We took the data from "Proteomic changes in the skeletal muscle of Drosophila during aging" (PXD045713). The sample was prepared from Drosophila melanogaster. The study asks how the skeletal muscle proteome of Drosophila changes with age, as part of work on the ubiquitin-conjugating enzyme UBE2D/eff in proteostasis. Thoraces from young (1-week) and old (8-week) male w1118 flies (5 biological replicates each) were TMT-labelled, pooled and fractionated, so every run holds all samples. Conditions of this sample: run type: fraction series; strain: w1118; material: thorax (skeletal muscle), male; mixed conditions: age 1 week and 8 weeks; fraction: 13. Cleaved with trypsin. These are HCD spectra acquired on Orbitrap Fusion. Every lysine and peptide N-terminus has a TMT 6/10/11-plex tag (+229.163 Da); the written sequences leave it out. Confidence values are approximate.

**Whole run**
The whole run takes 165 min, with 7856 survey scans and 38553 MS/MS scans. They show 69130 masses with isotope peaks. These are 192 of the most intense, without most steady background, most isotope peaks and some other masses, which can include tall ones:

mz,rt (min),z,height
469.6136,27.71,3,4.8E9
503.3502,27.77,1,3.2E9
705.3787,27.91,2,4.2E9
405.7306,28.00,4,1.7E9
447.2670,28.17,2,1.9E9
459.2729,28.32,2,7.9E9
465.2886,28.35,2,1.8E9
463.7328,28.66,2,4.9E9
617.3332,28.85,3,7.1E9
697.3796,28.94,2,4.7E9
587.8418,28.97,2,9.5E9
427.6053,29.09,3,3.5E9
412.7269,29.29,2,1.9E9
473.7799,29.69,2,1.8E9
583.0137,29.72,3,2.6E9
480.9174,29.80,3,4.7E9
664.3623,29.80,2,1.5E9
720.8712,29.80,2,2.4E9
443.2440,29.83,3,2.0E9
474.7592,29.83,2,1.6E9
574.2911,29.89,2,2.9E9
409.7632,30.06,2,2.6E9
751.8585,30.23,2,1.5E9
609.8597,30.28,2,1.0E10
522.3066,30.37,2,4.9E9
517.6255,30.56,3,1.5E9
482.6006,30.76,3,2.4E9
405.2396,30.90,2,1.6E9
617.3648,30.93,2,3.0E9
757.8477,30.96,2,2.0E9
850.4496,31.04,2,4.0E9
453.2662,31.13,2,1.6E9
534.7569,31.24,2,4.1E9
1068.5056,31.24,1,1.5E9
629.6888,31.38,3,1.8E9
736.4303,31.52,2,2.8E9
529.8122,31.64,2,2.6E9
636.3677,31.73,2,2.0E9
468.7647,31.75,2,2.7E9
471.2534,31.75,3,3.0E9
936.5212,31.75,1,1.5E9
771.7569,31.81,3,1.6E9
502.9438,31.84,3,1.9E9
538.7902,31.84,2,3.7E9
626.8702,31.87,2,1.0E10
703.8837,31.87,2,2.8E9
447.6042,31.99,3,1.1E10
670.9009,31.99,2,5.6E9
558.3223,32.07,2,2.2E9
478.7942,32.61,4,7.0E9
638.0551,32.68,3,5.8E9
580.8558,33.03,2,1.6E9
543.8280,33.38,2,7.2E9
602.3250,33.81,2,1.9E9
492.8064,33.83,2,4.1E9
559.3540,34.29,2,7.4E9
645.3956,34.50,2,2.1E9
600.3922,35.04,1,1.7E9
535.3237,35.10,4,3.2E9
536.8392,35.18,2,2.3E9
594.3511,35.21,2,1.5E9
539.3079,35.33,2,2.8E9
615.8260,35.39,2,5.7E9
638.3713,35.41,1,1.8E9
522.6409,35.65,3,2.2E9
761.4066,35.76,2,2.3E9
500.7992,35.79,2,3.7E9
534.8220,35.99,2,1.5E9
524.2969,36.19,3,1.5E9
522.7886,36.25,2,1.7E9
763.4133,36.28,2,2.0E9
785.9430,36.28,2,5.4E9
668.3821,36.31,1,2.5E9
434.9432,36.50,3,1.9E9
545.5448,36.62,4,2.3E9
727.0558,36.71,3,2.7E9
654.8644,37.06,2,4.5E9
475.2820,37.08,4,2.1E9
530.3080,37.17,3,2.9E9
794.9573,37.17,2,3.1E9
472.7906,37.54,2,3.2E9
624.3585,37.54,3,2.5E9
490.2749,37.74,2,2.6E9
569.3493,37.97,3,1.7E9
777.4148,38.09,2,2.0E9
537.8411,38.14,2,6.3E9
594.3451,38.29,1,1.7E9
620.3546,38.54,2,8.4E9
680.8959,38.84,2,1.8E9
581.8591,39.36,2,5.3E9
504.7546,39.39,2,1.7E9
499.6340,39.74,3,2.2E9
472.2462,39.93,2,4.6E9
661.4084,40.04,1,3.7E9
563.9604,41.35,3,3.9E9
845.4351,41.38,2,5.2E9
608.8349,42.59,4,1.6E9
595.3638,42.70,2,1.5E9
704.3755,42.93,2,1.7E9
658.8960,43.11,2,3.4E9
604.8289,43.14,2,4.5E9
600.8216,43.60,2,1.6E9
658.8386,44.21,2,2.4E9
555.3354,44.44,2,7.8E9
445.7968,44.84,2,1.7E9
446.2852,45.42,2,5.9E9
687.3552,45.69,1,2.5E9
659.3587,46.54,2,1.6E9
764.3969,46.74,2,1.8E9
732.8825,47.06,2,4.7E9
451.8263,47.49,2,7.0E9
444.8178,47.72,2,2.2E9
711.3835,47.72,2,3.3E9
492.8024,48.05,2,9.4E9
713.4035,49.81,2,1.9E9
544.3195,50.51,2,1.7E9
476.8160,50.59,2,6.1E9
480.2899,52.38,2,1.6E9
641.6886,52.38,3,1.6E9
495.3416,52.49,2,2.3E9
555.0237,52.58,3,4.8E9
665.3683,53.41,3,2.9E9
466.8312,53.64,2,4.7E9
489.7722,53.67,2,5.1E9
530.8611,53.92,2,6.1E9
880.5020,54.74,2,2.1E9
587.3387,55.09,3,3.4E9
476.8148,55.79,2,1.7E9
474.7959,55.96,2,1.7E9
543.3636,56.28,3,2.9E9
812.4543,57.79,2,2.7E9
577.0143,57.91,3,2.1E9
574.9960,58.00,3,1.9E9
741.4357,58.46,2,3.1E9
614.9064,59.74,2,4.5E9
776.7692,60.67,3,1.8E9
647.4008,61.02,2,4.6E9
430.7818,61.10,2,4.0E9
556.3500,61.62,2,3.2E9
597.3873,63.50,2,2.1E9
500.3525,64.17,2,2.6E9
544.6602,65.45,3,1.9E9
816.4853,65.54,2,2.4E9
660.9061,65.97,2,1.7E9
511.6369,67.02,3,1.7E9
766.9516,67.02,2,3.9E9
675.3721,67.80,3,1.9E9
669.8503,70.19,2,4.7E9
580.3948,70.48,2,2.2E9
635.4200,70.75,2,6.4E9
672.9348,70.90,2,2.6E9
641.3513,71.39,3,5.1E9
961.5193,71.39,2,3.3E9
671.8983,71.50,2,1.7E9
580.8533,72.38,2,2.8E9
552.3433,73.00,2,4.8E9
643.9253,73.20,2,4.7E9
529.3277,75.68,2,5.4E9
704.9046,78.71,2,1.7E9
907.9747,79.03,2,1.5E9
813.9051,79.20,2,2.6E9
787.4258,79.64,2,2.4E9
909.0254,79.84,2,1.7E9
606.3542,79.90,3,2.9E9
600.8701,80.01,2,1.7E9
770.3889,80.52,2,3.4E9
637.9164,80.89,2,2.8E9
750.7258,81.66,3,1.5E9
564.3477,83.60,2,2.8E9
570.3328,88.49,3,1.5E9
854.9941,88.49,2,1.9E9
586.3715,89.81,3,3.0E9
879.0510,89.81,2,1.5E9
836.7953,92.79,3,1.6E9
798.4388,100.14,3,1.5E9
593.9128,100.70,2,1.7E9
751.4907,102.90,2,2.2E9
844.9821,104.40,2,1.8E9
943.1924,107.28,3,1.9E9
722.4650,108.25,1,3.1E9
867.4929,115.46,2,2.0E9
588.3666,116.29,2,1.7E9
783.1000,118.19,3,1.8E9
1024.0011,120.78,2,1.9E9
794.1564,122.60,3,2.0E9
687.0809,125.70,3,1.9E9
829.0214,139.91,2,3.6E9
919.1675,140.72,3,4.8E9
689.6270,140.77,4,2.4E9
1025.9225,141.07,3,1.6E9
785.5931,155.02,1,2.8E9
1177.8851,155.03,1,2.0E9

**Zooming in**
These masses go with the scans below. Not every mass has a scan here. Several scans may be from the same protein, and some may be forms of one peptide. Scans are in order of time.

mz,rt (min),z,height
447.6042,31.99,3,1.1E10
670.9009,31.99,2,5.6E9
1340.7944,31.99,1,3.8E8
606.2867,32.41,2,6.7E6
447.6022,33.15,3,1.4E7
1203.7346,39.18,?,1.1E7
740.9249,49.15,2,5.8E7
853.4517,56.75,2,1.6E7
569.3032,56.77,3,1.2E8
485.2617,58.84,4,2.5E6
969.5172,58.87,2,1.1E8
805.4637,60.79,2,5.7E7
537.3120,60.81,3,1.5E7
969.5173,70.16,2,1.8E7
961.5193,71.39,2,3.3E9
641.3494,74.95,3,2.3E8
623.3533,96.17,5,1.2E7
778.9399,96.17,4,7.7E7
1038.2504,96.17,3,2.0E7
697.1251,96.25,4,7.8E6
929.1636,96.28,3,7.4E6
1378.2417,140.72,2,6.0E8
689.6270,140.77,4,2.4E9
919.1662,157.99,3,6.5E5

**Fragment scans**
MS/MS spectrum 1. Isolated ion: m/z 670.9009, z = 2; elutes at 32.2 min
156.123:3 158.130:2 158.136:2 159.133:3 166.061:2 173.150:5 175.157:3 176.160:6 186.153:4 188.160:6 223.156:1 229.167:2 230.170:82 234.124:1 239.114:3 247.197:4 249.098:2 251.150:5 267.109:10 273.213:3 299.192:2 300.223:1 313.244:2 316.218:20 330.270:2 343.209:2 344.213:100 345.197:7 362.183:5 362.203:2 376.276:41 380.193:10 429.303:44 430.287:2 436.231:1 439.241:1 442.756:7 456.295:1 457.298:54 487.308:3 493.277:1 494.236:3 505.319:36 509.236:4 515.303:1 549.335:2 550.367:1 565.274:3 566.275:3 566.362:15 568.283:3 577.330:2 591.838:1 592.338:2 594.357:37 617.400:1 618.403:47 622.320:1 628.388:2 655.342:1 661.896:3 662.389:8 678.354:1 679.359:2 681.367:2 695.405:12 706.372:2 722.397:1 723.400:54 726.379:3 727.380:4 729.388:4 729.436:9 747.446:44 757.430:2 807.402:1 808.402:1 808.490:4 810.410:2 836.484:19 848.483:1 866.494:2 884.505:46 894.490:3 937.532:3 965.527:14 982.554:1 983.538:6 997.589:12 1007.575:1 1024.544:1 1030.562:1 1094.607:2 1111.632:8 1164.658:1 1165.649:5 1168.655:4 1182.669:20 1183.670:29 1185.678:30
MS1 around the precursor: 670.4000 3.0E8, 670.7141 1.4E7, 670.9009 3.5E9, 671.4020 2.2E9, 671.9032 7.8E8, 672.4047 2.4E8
Explained peaks: 376.276 y(1) +K, 505.319 y(2) +E, 618.403 y(3) +I, 747.446 y(4) +E, 884.505 y(5) +H, 442.756 y(5)^2+, 997.589 y(6) +I, 344.213 b(1) +N, 457.298 b(2) +I, 594.357 b(3) +H, 723.400 b(4) +E, 362.203 b(4)^2+, 836.484 b(5) +I, 965.527 b(6) +E, 487.308 y(2)-H2O, 729.436 y(4)-H2O, 866.494 y(5)-H2O, 577.330 b(3)-NH3, 706.372 b(4)-NH3, 316.218 a(1), 429.303 a(2), 566.362 a(3), 695.405 a(4), 808.490 a(5), 937.532 a(6), 661.896 precursor-H2O^2+, 662.389 precursor-NH3^2+, 223.156 internal IH-CO, 239.114 internal HE-CO, 249.098 internal HE-H2O, 251.150 internal IH, 267.109 internal HE, 362.183 internal IHE-H2O, 380.193 internal IHE, 493.277 internal IHEI, 509.236 internal HEIE, 230.170 intact tag
Peptide call: NIHEIEK [99%]

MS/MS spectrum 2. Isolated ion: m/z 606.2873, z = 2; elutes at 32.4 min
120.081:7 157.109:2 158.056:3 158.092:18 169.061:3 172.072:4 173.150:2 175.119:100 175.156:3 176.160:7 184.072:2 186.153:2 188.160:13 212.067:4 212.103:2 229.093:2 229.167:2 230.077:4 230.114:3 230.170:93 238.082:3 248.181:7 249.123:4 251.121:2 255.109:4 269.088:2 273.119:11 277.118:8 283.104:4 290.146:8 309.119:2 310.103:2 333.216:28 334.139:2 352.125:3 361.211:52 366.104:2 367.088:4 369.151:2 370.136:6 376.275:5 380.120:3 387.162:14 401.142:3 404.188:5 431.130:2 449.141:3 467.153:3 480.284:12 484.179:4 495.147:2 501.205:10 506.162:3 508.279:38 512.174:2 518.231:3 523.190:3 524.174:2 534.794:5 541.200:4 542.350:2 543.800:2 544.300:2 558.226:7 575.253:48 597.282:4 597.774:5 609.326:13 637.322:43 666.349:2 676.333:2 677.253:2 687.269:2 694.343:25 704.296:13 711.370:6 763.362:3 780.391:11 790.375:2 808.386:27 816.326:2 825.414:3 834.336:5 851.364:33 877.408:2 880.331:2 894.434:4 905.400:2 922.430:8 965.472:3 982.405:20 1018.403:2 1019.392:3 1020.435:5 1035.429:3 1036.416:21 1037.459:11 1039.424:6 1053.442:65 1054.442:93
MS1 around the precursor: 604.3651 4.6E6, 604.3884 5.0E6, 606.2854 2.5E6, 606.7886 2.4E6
Explained peaks: 175.119 y(1) +R, 290.146 y(2) +D, 404.188 y(3) +N, 518.231 y(4) +N, 575.253 y(5) +G, 704.296 y(6) +E, 851.364 y(7) +F, 361.211 b(1) +M, 508.279 b(2) +F, 637.322 b(3) +E, 694.343 b(4) +G, 808.386 b(5) +N, 922.430 b(6) +N, 1037.459 b(7) +D, 157.109 y(1)-H2O, 158.092 y(1)-NH3, 273.119 y(2)-NH3, 387.162 y(3)-NH3, 501.205 y(4)-NH3, 558.226 y(5)-NH3, 687.269 y(6)-NH3, 834.336 y(7)-NH3, 676.333 b(4)-H2O, 790.375 b(5)-H2O, 905.400 b(6)-NH3, 1020.435 b(7)-NH3, 333.216 a(1), 480.284 a(2), 609.326 a(3), 666.349 a(4), 780.391 a(5), 894.434 a(6), 597.282 precursor-H2O^2+, 597.774 precursor-NH3^2+, 172.072 internal GN, 229.093 internal NN, 230.077 internal ND, 249.123 internal FE-CO, 277.118 internal FE, 334.139 internal FEG, 401.142 internal GNND, 120.081 immonium F, 230.170 intact tag
Peptide call: MFEGNNDR [99%]

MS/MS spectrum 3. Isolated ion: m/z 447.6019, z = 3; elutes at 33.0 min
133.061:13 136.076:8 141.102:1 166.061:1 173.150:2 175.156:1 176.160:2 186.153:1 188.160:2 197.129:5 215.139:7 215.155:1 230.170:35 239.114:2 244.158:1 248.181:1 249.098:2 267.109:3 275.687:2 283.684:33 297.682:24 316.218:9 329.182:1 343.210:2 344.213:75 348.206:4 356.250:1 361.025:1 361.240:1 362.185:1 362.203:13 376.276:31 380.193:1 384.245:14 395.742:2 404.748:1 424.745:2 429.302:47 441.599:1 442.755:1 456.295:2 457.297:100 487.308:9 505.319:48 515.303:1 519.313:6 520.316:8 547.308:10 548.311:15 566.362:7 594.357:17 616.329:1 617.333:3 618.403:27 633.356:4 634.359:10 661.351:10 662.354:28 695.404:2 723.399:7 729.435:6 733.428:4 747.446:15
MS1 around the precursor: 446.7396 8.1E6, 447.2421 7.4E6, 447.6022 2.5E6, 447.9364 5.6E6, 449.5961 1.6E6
Same neutral mass as scan 1, at another charge. Recurring here: scan 1's b(3), b(4), b(4)^2+, y(1), y(2), y(3), y(4) and y(5)^2+.
Explained peaks: 376.276 y(1) +K, 505.319 y(2) +E, 618.403 y(3) +I, 747.446 y(4) +E, 442.755 y(5)^2+ +H, 344.213 b(1) +N, 457.297 b(2) +I, 594.357 b(3) +H, 297.682 b(3)^2+, 723.399 b(4) +E, 362.203 b(4)^2+, 487.308 y(2)-H2O, 244.158 y(2)-H2O^2+, 729.435 y(4)-H2O, 316.218 a(1), 429.302 a(2), 566.362 a(3), 695.404 a(4), 441.599 precursor-H2O^3+, 239.114 internal HE-CO, 249.098 internal HE-H2O, 267.109 internal HE, 362.185 internal IHE-H2O, 380.193 internal IHE, 230.170 intact tag
Peptide call: NIHEIEK [99%]

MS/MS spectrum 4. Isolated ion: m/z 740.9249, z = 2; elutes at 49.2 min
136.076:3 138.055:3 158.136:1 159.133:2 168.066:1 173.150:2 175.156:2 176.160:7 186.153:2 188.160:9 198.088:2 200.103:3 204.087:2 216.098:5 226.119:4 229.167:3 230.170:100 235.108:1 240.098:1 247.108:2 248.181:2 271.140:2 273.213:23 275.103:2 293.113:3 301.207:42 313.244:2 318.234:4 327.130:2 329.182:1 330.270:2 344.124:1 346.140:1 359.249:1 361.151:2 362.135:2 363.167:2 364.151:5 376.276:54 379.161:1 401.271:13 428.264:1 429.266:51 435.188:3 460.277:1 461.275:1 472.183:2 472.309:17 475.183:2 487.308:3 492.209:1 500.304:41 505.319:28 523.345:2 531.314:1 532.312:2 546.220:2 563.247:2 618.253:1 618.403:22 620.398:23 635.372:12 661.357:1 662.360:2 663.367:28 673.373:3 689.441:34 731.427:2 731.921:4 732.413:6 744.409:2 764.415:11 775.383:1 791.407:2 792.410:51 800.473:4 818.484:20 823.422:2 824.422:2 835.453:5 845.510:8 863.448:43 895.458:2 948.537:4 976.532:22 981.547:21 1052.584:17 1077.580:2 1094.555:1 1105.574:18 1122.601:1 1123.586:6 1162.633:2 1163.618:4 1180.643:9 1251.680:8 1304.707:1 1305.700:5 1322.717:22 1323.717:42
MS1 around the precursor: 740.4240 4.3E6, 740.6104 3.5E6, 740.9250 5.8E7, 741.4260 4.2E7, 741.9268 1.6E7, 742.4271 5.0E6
Explained peaks: 376.276 y(1) +K, 505.319 y(2) +E, 618.403 y(3) +L, 689.441 y(4) +A, 818.484 y(5) +E, 981.547 y(6) +Y, 1052.584 y(7) +A, 1180.643 y(8) +Q, 301.207 b(1) +A, 429.266 b(2) +Q, 500.304 b(3) +A, 663.367 b(4) +Y, 792.410 b(5) +E, 863.448 b(6) +A, 976.532 b(7) +L, 1105.574 b(8) +E, 359.249 y(1)-NH3, 487.308 y(2)-H2O, 800.473 y(5)-H2O, 1162.633 y(8)-H2O, 1163.618 y(8)-NH3, 775.383 b(5)-NH3, 273.213 a(1), 401.271 a(2), 472.309 a(3), 635.372 a(4), 764.415 a(5), 835.453 a(6), 948.537 a(7), 1077.580 a(8), 731.921 precursor-H2O^2+, 732.413 precursor-NH3^2+, 200.103 internal QA, 235.108 internal AY, 275.103 internal YE-H2O, 293.113 internal YE, 346.140 internal AYE-H2O, 363.167 internal QAY, 364.151 internal AYE, 435.188 internal AYEA, 492.209 internal QAYE, 136.076 immonium Y, 230.170 intact tag
Peptide call: AQAYEALEK [99%]

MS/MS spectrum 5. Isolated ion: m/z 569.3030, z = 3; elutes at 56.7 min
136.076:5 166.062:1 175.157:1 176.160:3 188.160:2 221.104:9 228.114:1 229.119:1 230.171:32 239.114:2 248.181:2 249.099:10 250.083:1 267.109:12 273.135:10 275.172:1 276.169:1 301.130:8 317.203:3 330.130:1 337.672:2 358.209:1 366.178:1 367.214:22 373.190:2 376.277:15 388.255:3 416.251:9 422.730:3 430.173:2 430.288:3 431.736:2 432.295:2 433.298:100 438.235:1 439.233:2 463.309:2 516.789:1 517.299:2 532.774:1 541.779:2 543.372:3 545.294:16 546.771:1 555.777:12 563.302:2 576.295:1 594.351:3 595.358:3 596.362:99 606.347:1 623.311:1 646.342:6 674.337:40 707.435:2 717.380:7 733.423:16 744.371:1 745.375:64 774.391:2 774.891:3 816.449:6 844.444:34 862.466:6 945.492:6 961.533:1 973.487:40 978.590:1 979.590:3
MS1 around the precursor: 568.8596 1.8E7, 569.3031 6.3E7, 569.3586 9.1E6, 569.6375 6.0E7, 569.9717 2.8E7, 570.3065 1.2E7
Explained peaks: 376.277 y(1) +K, 433.298 y(2) +G, 596.362 y(3) +Y, 733.423 y(4) +H, 367.214 y(4)^2+, 862.466 y(5) +E, 431.736 y(5)^2+, 961.533 y(6) +V, 516.789 y(7)^2+ +A, 416.251 b(1) +W, 545.294 b(2) +E, 674.337 b(3) +E, 745.375 b(4) +A, 844.444 b(5) +V, 973.487 b(6) +E, 555.777 b(7)^2+ +H, 422.730 y(5)-H2O^2+, 546.771 b(7)-H2O^2+, 388.255 a(1), 517.299 a(2), 646.342 a(3), 717.380 a(4), 816.449 a(5), 945.492 a(6), 563.302 precursor-H2O^3+, 229.119 internal VE, 239.114 internal EH-CO, 249.099 internal EH-H2O, 267.109 internal EH, 273.135 internal HY-CO, 301.130 internal HY, 330.130 internal EEA, 366.178 internal VEH, 430.173 internal EHY, 136.076 immonium Y, 230.171 intact tag
Peptide call: WEEAVEHYGK [99%]

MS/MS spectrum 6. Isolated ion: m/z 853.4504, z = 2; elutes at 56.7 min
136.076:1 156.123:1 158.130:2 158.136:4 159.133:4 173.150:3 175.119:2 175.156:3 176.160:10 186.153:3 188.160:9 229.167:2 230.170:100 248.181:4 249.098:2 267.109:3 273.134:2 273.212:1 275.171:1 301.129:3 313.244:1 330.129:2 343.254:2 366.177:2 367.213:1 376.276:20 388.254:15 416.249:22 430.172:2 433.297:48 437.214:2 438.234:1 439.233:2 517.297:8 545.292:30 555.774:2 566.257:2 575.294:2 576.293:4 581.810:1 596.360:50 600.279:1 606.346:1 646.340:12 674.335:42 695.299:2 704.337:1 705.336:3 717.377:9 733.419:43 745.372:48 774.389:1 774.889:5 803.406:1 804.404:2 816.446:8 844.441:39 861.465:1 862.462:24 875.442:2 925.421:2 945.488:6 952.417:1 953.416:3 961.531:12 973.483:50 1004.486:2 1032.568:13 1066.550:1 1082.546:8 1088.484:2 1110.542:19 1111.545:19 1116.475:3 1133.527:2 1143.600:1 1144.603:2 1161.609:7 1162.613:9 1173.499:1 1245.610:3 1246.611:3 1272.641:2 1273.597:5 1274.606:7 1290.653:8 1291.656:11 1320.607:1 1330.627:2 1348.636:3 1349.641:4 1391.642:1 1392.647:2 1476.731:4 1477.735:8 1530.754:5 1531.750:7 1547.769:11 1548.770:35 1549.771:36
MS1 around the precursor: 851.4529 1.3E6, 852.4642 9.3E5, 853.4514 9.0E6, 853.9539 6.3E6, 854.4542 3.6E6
Same neutral mass as scan 5, at another charge and at about the same time. Shared peaks include scan 5's b(6), b(7)^2+, y(1), y(2), y(3), y(4), y(5) and y(6).
Explained peaks: 376.276 y(1) +K, 433.297 y(2) +G, 596.360 y(3) +Y, 733.419 y(4) +H, 862.462 y(5) +E, 961.531 y(6) +V, 1032.568 y(7) +A, 1161.609 y(8) +E, 1290.653 y(9) +E, 416.249 b(1) +W, 545.292 b(2) +E, 674.335 b(3) +E, 745.372 b(4) +A, 844.441 b(5) +V, 973.483 b(6) +E, 1110.542 b(7) +H, 555.774 b(7)^2+, 1273.597 b(8) +Y, 1330.627 b(9) +G, 1143.600 y(8)-H2O, 1272.641 y(9)-H2O, 388.254 a(1), 517.297 a(2), 646.340 a(3), 717.377 a(4), 816.446 a(5), 945.488 a(6), 1082.546 a(7), 1245.610 a(8), 249.098 internal EH-H2O, 267.109 internal EH, 273.134 internal HY-CO, 301.129 internal HY, 330.129 internal EEA, 366.177 internal VEH, 430.172 internal EHY, 437.214 internal AVEH, 136.076 immonium Y, 230.170 intact tag, 1111.545 b(7) 13C, 1144.603 y(8)-H2O 13C, 1162.613 y(8) 13C, 1246.611 a(8) 13C, 1274.606 b(8) 13C, 1291.656 y(9) 13C
Peptide call: WEEAVEHYGK [99%]

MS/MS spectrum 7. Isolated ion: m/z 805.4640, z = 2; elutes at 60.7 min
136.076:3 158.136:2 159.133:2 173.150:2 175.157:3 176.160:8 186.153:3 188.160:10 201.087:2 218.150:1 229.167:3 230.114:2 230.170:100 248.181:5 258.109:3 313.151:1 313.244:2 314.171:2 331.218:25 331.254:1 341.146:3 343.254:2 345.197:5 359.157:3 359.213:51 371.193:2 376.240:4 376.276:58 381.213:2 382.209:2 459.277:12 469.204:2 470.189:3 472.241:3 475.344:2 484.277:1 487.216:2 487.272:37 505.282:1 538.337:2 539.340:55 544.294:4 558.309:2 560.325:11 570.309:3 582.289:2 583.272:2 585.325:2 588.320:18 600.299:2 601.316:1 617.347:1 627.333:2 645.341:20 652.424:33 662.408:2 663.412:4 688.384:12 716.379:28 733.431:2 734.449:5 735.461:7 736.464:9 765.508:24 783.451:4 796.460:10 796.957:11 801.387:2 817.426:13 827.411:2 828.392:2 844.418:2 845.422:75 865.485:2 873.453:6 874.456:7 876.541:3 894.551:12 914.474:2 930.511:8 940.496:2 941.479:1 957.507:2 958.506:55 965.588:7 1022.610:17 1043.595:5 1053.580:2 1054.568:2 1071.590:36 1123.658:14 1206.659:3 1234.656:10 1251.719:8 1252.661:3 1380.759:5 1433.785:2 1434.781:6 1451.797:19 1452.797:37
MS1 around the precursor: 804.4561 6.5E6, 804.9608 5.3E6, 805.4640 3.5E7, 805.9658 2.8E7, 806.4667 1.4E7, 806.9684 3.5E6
Explained peaks: 376.276 y(1) +K, 539.340 y(2) +Y, 652.424 y(3) +L, 765.508 y(4) +L, 894.551 y(5) +E, 965.588 y(6) +A, 1022.610 y(7) +G, 1123.658 y(8) +T, 1251.719 y(9) +Q, 359.213 b(1) +E, 487.272 b(2) +Q, 588.320 b(3) +T, 645.341 b(4) +G, 716.379 b(5) +A, 845.422 b(6) +E, 958.506 b(7) +L, 1071.590 b(8) +L, 1234.656 b(9) +Y, 876.541 y(5)-H2O, 570.309 b(3)-H2O, 627.333 b(4)-H2O, 827.411 b(6)-H2O, 828.392 b(6)-NH3, 940.496 b(7)-H2O, 941.479 b(7)-NH3, 1053.580 b(8)-H2O, 1054.568 b(8)-NH3, 331.218 a(1), 459.277 a(2), 560.325 a(3), 617.347 a(4), 688.384 a(5), 817.426 a(6), 930.511 a(7), 1043.595 a(8), 1206.659 a(9), 796.460 precursor-H2O^2+, 796.957 precursor-NH3^2+, 201.087 internal AE, 230.114 internal QT, 258.109 internal GAE, 314.171 internal AEL, 359.157 internal TGAE, 371.193 internal GAEL, 136.076 immonium Y, 230.170 intact tag
Peptide call: EQTGAELLYK [99%]

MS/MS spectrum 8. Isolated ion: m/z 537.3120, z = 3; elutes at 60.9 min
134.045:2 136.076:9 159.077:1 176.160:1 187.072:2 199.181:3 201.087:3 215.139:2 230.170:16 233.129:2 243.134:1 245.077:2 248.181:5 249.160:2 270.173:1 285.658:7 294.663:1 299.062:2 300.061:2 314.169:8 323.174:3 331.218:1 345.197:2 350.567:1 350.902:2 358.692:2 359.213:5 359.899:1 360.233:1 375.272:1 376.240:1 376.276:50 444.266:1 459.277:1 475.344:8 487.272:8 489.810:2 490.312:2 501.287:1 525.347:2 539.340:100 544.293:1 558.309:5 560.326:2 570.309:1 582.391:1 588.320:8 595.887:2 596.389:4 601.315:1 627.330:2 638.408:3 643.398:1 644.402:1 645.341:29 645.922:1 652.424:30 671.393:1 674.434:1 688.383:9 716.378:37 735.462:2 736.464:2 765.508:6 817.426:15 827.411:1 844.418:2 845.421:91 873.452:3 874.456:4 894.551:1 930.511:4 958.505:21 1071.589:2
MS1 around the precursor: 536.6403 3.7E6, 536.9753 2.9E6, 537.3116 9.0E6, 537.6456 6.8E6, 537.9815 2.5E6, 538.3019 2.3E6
Same neutral mass as scan 7, at another charge and at about the same time. Shared peaks include scan 7's b(6), b(7), b(8), y(1), y(2), y(3), y(4) and y(5).
Explained peaks: 376.276 y(1) +K, 539.340 y(2) +Y, 270.173 y(2)^2+, 652.424 y(3) +L, 765.508 y(4) +L, 894.551 y(5) +E, 359.213 b(1) +E, 487.272 b(2) +Q, 588.320 b(3) +T, 645.341 b(4) +G, 716.378 b(5) +A, 845.421 b(6) +E, 958.505 b(7) +L, 1071.589 b(8) +L, 570.309 b(3)-H2O, 627.330 b(4)-H2O, 827.411 b(6)-H2O, 331.218 a(1), 459.277 a(2), 560.326 a(3), 688.383 a(5), 817.426 a(6), 930.511 a(7), 159.077 internal TG, 201.087 internal AE, 215.139 internal EL-CO, 243.134 internal EL, 314.169 internal AEL, 136.076 immonium Y, 230.170 intact tag
Peptide call: EQTGAELLYK [99%]

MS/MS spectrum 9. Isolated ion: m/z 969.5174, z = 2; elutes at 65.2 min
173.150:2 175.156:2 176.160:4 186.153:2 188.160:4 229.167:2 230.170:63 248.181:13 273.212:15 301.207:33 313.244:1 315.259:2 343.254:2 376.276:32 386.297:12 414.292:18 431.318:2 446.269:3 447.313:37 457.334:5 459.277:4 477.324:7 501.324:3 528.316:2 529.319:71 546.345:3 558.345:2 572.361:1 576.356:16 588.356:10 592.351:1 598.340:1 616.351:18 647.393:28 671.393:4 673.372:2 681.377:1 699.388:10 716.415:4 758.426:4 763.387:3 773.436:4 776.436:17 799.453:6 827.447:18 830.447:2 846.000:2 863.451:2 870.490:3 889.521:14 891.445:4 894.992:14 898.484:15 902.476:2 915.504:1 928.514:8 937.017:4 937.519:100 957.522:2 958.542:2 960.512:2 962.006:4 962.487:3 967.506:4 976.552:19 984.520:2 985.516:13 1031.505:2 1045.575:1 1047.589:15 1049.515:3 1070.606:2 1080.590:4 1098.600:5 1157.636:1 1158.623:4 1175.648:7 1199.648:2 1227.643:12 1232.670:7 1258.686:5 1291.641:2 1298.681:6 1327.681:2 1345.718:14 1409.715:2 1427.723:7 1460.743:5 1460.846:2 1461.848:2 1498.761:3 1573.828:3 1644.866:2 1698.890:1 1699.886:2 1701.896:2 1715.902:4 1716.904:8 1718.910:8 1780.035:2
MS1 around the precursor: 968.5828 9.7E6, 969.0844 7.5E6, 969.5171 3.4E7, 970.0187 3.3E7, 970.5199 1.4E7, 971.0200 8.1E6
Explained peaks: 376.276 y(1) +K, 447.313 y(2) +A, 576.356 y(3) +E, 647.393 y(4) +A, 776.436 y(5) +E, 889.521 y(6) +L, 976.552 y(7) +S, 1047.589 y(8) +A, 1175.648 y(9) +Q, 1409.715 y(11) +SM[Oxidation], 301.207 b(1) +A, 414.292 b(2) +L, 529.319 b(3) +D, 616.351 b(4) +S, 763.387 b(5) +M[Oxidation], 891.445 b(6) +Q, 962.487 b(7) +A, 1049.515 b(8) +S, 1291.641 b(10) +LE, 558.345 y(3)-H2O, 758.426 y(5)-H2O, 958.542 y(7)-H2O, 1157.636 y(9)-H2O, 1158.623 y(9)-NH3, 1258.686 y(10)-CH4SO, 1345.718 y(11)-CH4SO, 1460.743 y(12)-CH4SO, 1573.828 y(13)-CH4SO, 598.340 b(4)-H2O, 699.388 b(5)-CH4SO, 827.447 b(6)-CH4SO, 898.484 b(7)-CH4SO, 985.516 b(8)-CH4SO, 1031.505 b(8)-H2O, 1098.600 b(9)-CH4SO, 1227.643 b(10)-CH4SO, 1298.681 b(11)-CH4SO, 1427.723 b(12)-CH4SO, 1498.761 b(13)-CH4SO, 273.212 a(1), 386.297 a(2), 501.324 a(3), 588.356 a(4), 863.451 a(6), 937.519 precursor-CH4SO^2+, 960.512 precursor-H2O^2+, 230.170 intact tag
Peptide call: ALDSM[Oxidation]QASLEAEAK [99%]

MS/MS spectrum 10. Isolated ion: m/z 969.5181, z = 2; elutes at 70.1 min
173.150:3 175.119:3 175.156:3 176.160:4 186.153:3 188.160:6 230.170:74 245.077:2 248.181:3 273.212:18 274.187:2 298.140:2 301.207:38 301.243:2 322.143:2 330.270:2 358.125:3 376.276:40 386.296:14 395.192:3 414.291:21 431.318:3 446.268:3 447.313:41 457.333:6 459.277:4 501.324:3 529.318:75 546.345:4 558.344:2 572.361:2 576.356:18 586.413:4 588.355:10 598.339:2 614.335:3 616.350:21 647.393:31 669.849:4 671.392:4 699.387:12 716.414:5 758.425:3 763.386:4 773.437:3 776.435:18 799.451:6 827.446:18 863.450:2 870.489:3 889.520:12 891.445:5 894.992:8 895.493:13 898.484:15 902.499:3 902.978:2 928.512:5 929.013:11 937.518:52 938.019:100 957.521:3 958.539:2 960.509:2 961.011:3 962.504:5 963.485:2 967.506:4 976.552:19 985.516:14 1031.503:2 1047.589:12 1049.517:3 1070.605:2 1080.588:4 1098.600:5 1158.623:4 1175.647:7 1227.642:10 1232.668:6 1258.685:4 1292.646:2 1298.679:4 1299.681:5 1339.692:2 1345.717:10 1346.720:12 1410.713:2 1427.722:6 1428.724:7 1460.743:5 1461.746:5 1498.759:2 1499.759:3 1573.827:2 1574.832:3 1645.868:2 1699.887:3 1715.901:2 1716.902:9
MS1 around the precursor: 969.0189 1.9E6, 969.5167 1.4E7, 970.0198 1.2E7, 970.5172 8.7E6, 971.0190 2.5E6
The same precursor as scan 9, but 5 min later. Shared peaks include scan 9's y(2), y(3), y(4), y(5), y(6), y(7), y(8) and y(9).
Explained peaks: 376.276 y(1) +K, 447.313 y(2) +A, 576.356 y(3) +E, 647.393 y(4) +A, 776.435 y(5) +E, 889.520 y(6) +L, 976.552 y(7) +S, 1047.589 y(8) +A, 1175.647 y(9) +Q, 301.207 b(1) +A, 414.291 b(2) +L, 529.318 b(3) +D, 616.350 b(4) +S, 763.386 b(5) +M[Oxidation], 891.445 b(6) +Q, 1049.517 b(8) +AS, 558.344 y(3)-H2O, 758.425 y(5)-H2O, 958.539 y(7)-H2O, 1158.623 y(9)-NH3, 1258.685 y(10)-CH4SO, 1345.717 y(11)-CH4SO, 1460.743 y(12)-CH4SO, 1573.827 y(13)-CH4SO, 598.339 b(4)-H2O, 699.387 b(5)-CH4SO, 827.446 b(6)-CH4SO, 898.484 b(7)-CH4SO, 985.516 b(8)-CH4SO, 1031.503 b(8)-H2O, 1098.600 b(9)-CH4SO, 1227.642 b(10)-CH4SO, 1298.679 b(11)-CH4SO, 1427.722 b(12)-CH4SO, 1498.759 b(13)-CH4SO, 273.212 a(1), 386.296 a(2), 501.324 a(3), 588.355 a(4), 863.450 a(6), 937.518 precursor-CH4SO^2+, 960.509 precursor-H2O^2+, 961.011 precursor-NH3^2+, 230.170 intact tag, 938.019 precursor-CH4SO^2+ 13C, 1299.681 b(11)-CH4SO 13C, 1346.720 y(11)-CH4SO 13C, 1428.724 b(12)-CH4SO 13C, 1461.746 y(12)-CH4SO 13C, 1499.759 b(13)-CH4SO 13C, 1574.832 y(13)-CH4SO 13C
Peptide call: ALDSM[Oxidation]QASLEAEAK [99%]

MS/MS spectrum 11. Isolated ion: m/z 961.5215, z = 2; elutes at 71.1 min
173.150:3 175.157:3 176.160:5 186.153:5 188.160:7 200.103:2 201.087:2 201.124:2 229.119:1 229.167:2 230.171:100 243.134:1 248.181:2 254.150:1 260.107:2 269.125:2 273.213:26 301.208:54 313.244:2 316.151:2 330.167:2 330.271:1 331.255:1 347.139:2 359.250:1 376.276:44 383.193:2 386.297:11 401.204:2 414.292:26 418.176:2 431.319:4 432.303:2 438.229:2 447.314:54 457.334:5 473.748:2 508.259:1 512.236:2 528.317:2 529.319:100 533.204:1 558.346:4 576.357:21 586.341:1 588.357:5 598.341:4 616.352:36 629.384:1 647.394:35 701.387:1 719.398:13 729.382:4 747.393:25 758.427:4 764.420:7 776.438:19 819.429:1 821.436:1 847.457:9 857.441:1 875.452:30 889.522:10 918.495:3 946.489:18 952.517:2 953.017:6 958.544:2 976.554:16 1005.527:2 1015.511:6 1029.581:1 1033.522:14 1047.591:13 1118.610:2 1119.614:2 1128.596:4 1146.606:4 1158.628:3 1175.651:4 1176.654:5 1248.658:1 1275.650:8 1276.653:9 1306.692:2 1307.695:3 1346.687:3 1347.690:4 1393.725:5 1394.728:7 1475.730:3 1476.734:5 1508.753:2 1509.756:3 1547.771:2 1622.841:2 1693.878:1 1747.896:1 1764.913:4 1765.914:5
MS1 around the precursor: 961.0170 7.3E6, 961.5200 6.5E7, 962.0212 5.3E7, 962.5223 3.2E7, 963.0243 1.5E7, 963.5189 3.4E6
Compared with scan 9, this peptide measures about 15.99 Da lighter. Shared peaks include that scan's y(2), y(3), y(4), y(5), y(6), y(7), y(8) and y(9). Shifted by that mass: scan 9's b(5) to 747.393, b(6) to 875.452, b(7) to 946.489, b(8) to 1033.522, b(10) to 1275.650.
Explained peaks: 376.276 y(1) +K, 447.314 y(2) +A, 576.357 y(3) +E, 647.394 y(4) +A, 776.438 y(5) +E, 889.522 y(6) +L, 976.554 y(7) +S, 1047.591 y(8) +A, 1175.651 y(9) +Q, 1306.692 y(10) +M, 1393.725 y(11) +S, 1508.753 y(12) +D, 301.208 b(1) +A, 414.292 b(2) +L, 529.319 b(3) +D, 616.352 b(4) +S, 747.393 b(5) +M, 875.452 b(6) +Q, 946.489 b(7) +A, 1033.522 b(8) +S, 1146.606 b(9) +L, 1275.650 b(10) +E, 1346.687 b(11) +A, 1475.730 b(12) +E, 359.250 y(1)-NH3, 558.346 y(3)-H2O, 629.384 y(4)-H2O, 758.427 y(5)-H2O, 958.544 y(7)-H2O, 1029.581 y(8)-H2O, 1158.628 y(9)-NH3, 598.341 b(4)-H2O, 729.382 b(5)-H2O, 857.441 b(6)-H2O, 1015.511 b(8)-H2O, 1128.596 b(9)-H2O, 273.213 a(1), 386.297 a(2), 588.357 a(4), 719.398 a(5), 847.457 a(6), 918.495 a(7), 1005.527 a(8), 1118.610 a(9), 952.517 precursor-H2O^2+, 953.017 precursor-NH3^2+, 200.103 internal QA, 201.087 internal EA, 201.124 internal SL, 229.119 internal LD, 243.134 internal LE, 260.107 internal MQ, 316.151 internal LDS, 330.167 internal SLE, 347.139 internal SMQ, 401.204 internal ASLE, 418.176 internal SMQA, 230.171 intact tag, 1119.614 a(9) 13C, 1176.654 y(9) 13C, 1276.653 b(10) 13C, 1307.695 y(10) 13C, 1347.690 b(11) 13C, 1394.728 y(11) 13C, 1476.734 b(12) 13C, 1509.756 y(12) 13C
Peptide call: ALDSMQASLEAEAK [99%]

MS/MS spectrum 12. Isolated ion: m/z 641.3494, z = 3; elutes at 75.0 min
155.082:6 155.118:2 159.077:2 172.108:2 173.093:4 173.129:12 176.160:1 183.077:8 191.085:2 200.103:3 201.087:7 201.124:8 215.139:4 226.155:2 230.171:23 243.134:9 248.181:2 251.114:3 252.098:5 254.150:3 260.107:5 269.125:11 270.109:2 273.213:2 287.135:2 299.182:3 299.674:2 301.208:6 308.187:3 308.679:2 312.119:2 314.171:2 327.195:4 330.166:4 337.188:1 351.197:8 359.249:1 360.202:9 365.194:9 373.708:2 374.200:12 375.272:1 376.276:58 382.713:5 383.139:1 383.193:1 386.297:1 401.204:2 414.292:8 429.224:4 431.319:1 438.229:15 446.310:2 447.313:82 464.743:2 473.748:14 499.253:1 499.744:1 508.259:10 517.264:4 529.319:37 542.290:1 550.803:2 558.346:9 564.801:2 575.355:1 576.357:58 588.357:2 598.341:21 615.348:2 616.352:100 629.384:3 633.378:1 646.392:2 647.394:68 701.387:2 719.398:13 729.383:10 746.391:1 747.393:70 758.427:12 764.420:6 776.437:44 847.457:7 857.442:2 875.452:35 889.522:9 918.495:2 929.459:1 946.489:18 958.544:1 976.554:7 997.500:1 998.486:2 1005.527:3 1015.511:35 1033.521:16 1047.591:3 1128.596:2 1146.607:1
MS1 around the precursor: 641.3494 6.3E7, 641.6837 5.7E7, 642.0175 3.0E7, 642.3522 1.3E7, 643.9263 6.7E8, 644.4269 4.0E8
The same neutral mass as scan 11, in a different charge state, but 4 min later. Recurring here: scan 11's y(1), y(2), y(3), y(4), y(5), y(6), y(7) and y(8).
Explained peaks: 376.276 y(1) +K, 447.313 y(2) +A, 576.357 y(3) +E, 647.394 y(4) +A, 776.437 y(5) +E, 889.522 y(6) +L, 976.554 y(7) +S, 1047.591 y(8) +A, 301.208 b(1) +A, 414.292 b(2) +L, 529.319 b(3) +D, 616.352 b(4) +S, 747.393 b(5) +M, 875.452 b(6) +Q, 946.489 b(7) +A, 1033.521 b(8) +S, 1146.607 b(9) +L, 359.249 y(1)-NH3, 558.346 y(3)-H2O, 629.384 y(4)-H2O, 758.427 y(5)-H2O, 958.544 y(7)-H2O, 598.341 b(4)-H2O, 729.383 b(5)-H2O, 857.442 b(6)-H2O, 929.459 b(7)-NH3, 1015.511 b(8)-H2O, 1128.596 b(9)-H2O, 273.213 a(1), 386.297 a(2), 588.357 a(4), 719.398 a(5), 847.457 a(6), 918.495 a(7), 1005.527 a(8), 159.077 internal AS, 172.108 internal QA-CO, 173.093 internal EA-CO, 173.129 internal SL-CO, 183.077 internal EA-H2O, 200.103 internal QA, 201.087 internal EA, 201.124 internal SL, 215.139 internal LE-CO, 243.134 internal LE, 260.107 internal MQ, 269.125 internal QAS-H2O, 287.135 internal QAS, 314.171 internal LEA, 330.166 internal SLE, 401.204 internal ASLE, 230.171 intact tag
Peptide call: ALDSMQASLEAEAK [99%]

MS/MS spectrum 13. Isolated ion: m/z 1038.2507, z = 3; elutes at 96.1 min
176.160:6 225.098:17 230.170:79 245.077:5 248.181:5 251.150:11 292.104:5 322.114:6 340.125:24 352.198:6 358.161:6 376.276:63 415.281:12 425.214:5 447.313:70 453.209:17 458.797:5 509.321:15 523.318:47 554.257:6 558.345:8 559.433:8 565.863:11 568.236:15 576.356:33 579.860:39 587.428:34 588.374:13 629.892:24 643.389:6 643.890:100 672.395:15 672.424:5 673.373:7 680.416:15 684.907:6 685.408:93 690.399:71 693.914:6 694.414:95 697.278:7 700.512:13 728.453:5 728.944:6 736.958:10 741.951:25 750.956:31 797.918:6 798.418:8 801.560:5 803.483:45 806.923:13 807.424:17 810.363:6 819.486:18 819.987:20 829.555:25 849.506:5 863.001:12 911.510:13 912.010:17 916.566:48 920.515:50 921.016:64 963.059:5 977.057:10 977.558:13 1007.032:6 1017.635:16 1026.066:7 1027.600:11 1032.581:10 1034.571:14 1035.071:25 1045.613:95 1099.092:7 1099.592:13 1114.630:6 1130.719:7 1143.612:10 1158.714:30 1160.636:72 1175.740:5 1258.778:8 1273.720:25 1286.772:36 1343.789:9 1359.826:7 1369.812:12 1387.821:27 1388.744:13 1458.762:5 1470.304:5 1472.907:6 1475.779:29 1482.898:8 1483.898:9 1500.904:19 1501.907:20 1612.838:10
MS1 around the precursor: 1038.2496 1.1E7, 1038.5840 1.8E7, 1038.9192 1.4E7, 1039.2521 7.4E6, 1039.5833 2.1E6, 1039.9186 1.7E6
Explained peaks: 376.276 y(1) +K, 447.313 y(2) +A, 576.356 y(3) +E, 690.399 y(4) +N, 803.483 y(5) +L, 916.566 y(6) +L, 1160.636 y(8) +DE, 1273.720 y(9) +L, 1388.744 y(10) +D, 1475.779 y(11) +S, 1612.838 y(12) +H, 806.923 y(12)^2+, 587.428 b(1) +K, 700.512 b(2) +L, 829.555 b(3) +E, 415.281 b(3)^2+, 458.797 b(4)^2+ +S, 523.318 b(5)^2+ +E, 1158.714 b(6) +L, 579.860 b(6)^2+, 1286.772 b(7) +Q, 643.890 b(7)^2+, 1387.821 b(8) +T, 694.414 b(8)^2+, 1500.904 b(9) +L, 750.956 b(9)^2+, 819.486 b(10)^2+ +H, 863.001 b(11)^2+ +S, 920.515 b(12)^2+ +D, 977.057 b(13)^2+ +L, 1034.571 b(14)^2+ +D, 1099.092 b(15)^2+ +E, 558.345 y(3)-H2O, 673.373 y(4)-NH3, 1143.612 y(8)-NH3, 1458.762 y(11)-NH3, 797.918 y(12)-H2O^2+, 1369.812 b(8)-H2O, 685.408 b(8)-H2O^2+, 1482.898 b(9)-H2O, 741.951 b(9)-H2O^2+, 911.510 b(12)-H2O^2+, 912.010 b(12)-NH3^2+, 1026.066 b(14)-NH3^2+, 559.433 a(1), 801.560 a(3), 1130.719 a(6), 1258.778 a(7), 1359.826 a(8), 1472.907 a(9), 1032.581 precursor-NH3^3+, 225.098 internal HS, 245.077 internal DE, 251.150 internal LH, 322.114 internal HSD-H2O, 340.125 internal HSD, 352.198 internal TLH, 358.161 internal LDE, 453.209 internal LHSD, 230.170 intact tag, 798.418 y(12)-H2O^2+ 13C, 807.424 y(12)^2+ 13C, 819.987 b(10)^2+ 13C, 921.016 b(12)^2+ 13C, 977.558 b(13)^2+ 13C, 1035.071 b(14)^2+ 13C, 1099.592 b(15)^2+ 13C, 1483.898 b(9)-H2O 13C, 1501.907 b(9) 13C
Peptide call: KLESELQTLHSDLDELLNEAK [99%]

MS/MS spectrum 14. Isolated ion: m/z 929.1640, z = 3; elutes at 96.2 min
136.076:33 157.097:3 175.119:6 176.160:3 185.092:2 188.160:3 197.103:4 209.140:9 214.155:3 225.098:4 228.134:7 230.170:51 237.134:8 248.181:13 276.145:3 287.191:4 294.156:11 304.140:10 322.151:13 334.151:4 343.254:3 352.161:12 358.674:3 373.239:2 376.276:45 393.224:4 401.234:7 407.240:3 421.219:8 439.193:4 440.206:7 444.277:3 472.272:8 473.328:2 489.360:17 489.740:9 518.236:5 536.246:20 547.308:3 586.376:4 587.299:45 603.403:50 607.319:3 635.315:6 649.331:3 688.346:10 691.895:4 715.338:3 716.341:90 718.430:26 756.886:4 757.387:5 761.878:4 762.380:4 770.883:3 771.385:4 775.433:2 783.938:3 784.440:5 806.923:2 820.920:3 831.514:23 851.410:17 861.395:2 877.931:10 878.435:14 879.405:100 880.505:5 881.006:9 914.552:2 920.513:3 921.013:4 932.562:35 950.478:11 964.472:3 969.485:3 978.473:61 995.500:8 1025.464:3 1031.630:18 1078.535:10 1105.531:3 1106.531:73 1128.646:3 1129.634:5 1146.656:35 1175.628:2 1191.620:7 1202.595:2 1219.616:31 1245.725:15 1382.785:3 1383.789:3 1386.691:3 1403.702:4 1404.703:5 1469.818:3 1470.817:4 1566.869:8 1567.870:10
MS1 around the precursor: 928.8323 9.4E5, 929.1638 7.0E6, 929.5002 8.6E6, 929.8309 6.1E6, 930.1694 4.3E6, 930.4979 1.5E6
Explained peaks: 376.276 y(1) +K, 489.360 y(2) +L, 603.403 y(3) +N, 718.430 y(4) +D, 831.514 y(5) +L, 932.562 y(6) +T, 1031.630 y(7) +V, 1146.656 y(8) +D, 1245.725 y(9) +V, 1382.785 y(10) +H, 691.895 y(10)^2+, 1469.818 y(11) +S, 1566.869 y(12) +P, 783.938 y(12)^2+, 287.191 b(1) +G, 401.234 b(2) +N, 472.272 b(3) +A, 587.299 b(4) +D, 716.341 b(5) +E, 879.405 b(6) +Y, 978.473 b(7) +V, 1106.531 b(8) +Q, 1219.616 b(9) +L, 1403.702 b(11) +PS, 770.883 b(12)^2+ +H, 877.931 b(14)^2+ +VD, 586.376 y(3)-NH3, 914.552 y(6)-H2O, 1128.646 y(8)-H2O, 1129.634 y(8)-NH3, 861.395 b(6)-H2O, 1202.595 b(9)-NH3, 761.878 b(12)-H2O^2+, 373.239 a(2), 444.277 a(3), 688.346 a(5), 851.410 a(6), 950.478 a(7), 1078.535 a(8), 1191.620 a(9), 157.097 internal PS-CO, 185.092 internal PS, 197.103 internal SH-CO, 209.140 internal HV-CO, 225.098 internal SH, 228.134 internal VQ, 237.134 internal HV, 304.140 internal PSH-H2O, 322.151 internal PSH, 352.161 internal HVD, 421.219 internal PSHV, 439.193 internal SHVD, 536.246 internal PSHVD, 635.315 internal PSHVDV, 136.076 immonium Y, 230.170 intact tag, 762.380 b(12)-H2O^2+ 13C, 771.385 b(12)^2+ 13C, 784.440 y(12)^2+ 13C, 878.435 b(14)^2+ 13C, 1383.789 y(10) 13C, 1404.703 b(11) 13C, 1470.817 y(11) 13C, 1567.870 y(12) 13C
Peptide call: GNADEYVQLPSHVDVTLDNLK [99%]

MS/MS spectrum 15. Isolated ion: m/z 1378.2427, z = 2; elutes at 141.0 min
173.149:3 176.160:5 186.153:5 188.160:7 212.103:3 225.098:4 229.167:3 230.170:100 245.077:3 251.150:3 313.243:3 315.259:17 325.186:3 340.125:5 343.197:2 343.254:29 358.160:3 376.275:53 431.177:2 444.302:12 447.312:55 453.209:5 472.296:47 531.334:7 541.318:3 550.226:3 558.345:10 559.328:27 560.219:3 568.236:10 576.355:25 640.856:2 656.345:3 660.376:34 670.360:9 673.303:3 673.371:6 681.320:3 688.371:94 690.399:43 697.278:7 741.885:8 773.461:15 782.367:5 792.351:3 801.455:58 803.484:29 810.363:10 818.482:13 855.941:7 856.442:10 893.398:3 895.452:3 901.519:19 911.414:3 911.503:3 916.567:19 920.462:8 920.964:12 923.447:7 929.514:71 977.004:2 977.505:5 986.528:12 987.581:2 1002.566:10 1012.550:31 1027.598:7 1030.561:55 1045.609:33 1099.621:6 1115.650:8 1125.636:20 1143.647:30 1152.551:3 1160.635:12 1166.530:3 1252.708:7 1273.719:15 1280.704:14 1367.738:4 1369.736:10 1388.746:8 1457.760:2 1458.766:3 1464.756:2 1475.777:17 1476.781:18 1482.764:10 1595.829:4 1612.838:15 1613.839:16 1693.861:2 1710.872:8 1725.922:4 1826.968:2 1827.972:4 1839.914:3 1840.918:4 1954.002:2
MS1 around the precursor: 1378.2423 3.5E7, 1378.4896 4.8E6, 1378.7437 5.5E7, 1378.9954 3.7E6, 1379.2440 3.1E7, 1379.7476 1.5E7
Relative to scan 13, the neutral mass is about 357.26 Da lighter. The peaks in common include scan 13's y(4), y(5), y(6), y(8), y(9), y(10), y(11) and y(12). Moved by the same mass: that scan's b(2) to 343.254 (b(1) here), b(3) to 472.296 (b(2) here), b(6) to 801.455 (b(5) here), b(7) to 929.514 (b(6) here), b(8) to 1030.561 (b(7) here).
Explained peaks: 376.275 y(1) +K, 447.312 y(2) +A, 576.355 y(3) +E, 690.399 y(4) +N, 803.484 y(5) +L, 916.567 y(6) +L, 1045.609 y(7) +E, 1160.635 y(8) +D, 1273.719 y(9) +L, 1388.746 y(10) +D, 1475.777 y(11) +S, 1612.838 y(12) +H, 1725.922 y(13) +L, 1826.968 y(14) +T, 343.254 b(1) +L, 472.296 b(2) +E, 559.328 b(3) +S, 688.371 b(4) +E, 801.455 b(5) +L, 929.514 b(6) +Q, 1030.561 b(7) +T, 1143.647 b(8) +L, 1280.704 b(9) +H, 1367.738 b(10) +S, 1482.764 b(11) +D, 741.885 b(11)^2+, 1710.872 b(13) +LD, 855.941 b(13)^2+, 1839.914 b(14) +E, 920.462 b(14)^2+, 977.004 b(15)^2+ +L, 558.345 y(3)-H2O, 673.371 y(4)-NH3, 1027.598 y(7)-H2O, 1457.760 y(11)-H2O, 541.318 b(3)-H2O, 670.360 b(4)-H2O, 911.503 b(6)-H2O, 1012.550 b(7)-H2O, 1125.636 b(8)-H2O, 1464.756 b(11)-H2O, 1693.861 b(13)-NH3, 315.259 a(1), 444.302 a(2), 531.334 a(3), 660.376 a(4), 773.461 a(5), 901.519 a(6), 1002.566 a(7), 1115.650 a(8), 1252.708 a(9), 1369.736 precursor-NH3^2+, 225.098 internal HS, 245.077 internal DE, 251.150 internal LH, 325.186 internal LQT-H2O, 340.125 internal HSD, 343.197 internal LQT, 358.160 internal LDE, 431.177 internal SDLD, 453.209 internal LHSD, 230.170 intact tag, 856.442 b(13)^2+ 13C, 920.964 b(14)^2+ 13C, 977.505 b(15)^2+ 13C, 1458.766 y(11)-H2O 13C, 1476.781 y(11) 13C, 1613.839 y(12) 13C, 1827.972 y(14) 13C, 1840.918 b(14) 13C
Peptide call: LESELQTLHSDLDELLNEAK [99%]

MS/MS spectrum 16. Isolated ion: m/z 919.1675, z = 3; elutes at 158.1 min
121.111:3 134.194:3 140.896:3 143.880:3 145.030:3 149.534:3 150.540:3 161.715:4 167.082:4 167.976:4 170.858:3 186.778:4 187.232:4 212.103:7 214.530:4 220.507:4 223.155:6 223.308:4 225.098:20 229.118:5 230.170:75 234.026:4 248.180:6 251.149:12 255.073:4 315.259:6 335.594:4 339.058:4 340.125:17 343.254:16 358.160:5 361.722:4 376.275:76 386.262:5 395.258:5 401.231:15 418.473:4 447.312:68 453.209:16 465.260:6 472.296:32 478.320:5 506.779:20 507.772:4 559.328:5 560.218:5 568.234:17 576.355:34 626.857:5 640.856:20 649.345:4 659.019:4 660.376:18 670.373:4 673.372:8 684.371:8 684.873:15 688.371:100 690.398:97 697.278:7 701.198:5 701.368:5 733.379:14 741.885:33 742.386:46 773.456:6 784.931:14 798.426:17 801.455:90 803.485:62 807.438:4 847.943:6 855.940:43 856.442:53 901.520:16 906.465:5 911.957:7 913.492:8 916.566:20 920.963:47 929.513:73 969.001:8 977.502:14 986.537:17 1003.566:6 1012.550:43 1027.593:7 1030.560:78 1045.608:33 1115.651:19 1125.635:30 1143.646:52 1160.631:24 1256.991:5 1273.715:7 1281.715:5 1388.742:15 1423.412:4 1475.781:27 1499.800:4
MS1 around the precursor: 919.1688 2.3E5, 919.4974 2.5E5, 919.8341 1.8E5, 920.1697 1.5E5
Same neutral mass as scan 15, at another charge, but 17 min later. Shared peaks include scan 15's y(4), y(5), y(6), y(7), y(8), y(9), y(10) and y(11).
Explained peaks: 376.275 y(1) +K, 447.312 y(2) +A, 576.355 y(3) +E, 690.398 y(4) +N, 803.485 y(5) +L, 916.566 y(6) +L, 1045.608 y(7) +E, 1160.631 y(8) +D, 1273.715 y(9) +L, 1388.742 y(10) +D, 1475.781 y(11) +S, 343.254 b(1) +L, 472.296 b(2) +E, 559.328 b(3) +S, 688.371 b(4) +E, 801.455 b(5) +L, 929.513 b(6) +Q, 1030.560 b(7) +T, 1143.646 b(8) +L, 640.856 b(9)^2+ +H, 684.371 b(10)^2+ +S, 741.885 b(11)^2+ +D, 798.426 b(12)^2+ +L, 855.940 b(13)^2+ +D, 673.372 y(4)-NH3, 1027.593 y(7)-H2O, 1012.550 b(7)-H2O, 1125.635 b(8)-H2O, 315.259 a(1), 660.376 a(4), 773.456 a(5), 901.520 a(6), 1115.651 a(8), 913.492 precursor-NH3^3+, 223.155 internal LH-CO, 225.098 internal HS, 229.118 internal DL, 251.149 internal LH, 340.125 internal HSD, 358.160 internal LDE, 453.209 internal LHSD, 230.170 intact tag, 742.386 b(11)^2+ 13C, 856.442 b(13)^2+ 13C
Peptide call: LESELQTLHSDLDELLNEAK [99%]

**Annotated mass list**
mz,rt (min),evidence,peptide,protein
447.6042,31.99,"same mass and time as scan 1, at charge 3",NIHEIEK,Mhc
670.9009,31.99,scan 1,NIHEIEK,Mhc
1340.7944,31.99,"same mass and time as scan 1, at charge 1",NIHEIEK,Mhc
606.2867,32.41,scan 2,MFEGNNDR,unc-45
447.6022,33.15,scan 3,NIHEIEK,Mhc
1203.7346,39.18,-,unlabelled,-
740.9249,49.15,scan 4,AQAYEALEK,unc-45
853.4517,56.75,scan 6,WEEAVEHYGK,unc-45
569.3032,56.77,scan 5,WEEAVEHYGK,unc-45
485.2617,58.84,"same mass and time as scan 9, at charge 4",ALDSM[Oxidation]QASLEAEAK,Mhc
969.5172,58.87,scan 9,ALDSM[Oxidation]QASLEAEAK,Mhc
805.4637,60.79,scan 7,EQTGAELLYK,unc-45
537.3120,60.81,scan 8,EQTGAELLYK,unc-45
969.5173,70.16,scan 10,ALDSM[Oxidation]QASLEAEAK,Mhc
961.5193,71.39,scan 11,ALDSMQASLEAEAK,Mhc
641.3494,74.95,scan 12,ALDSMQASLEAEAK,Mhc
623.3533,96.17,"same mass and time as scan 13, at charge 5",KLESELQTLHSDLDELLNEAK,Mhc
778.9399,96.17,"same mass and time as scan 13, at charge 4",KLESELQTLHSDLDELLNEAK,Mhc
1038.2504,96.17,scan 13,KLESELQTLHSDLDELLNEAK,Mhc
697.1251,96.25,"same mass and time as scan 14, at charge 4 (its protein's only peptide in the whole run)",GNADEYVQLPSHVDVTLDNLK,wbl (rests on one peptide)
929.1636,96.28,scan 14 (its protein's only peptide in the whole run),GNADEYVQLPSHVDVTLDNLK,wbl (rests on one peptide)
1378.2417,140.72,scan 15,LESELQTLHSDLDELLNEAK,Mhc
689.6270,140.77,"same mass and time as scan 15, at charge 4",LESELQTLHSDLDELLNEAK,Mhc
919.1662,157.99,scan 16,LESELQTLHSDLDELLNEAK,Mhc

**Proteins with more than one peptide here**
- Scans 1, 3, 9, 10, 11, 12, 13, 15 and 16: 4 peptides of Myosin heavy chain, muscle (Mhc, P05661). These scans cover residues 1521-1527, 1592-1605 and 1728-1748 of its 1962 residues.
- Scans 2, 4, 5, 6, 7 and 8: 4 peptides of SD10334p (unc-45, Q960B1). These scans cover residues 29-38, 91-99, 175-184 and 796-803 of its 947 residues.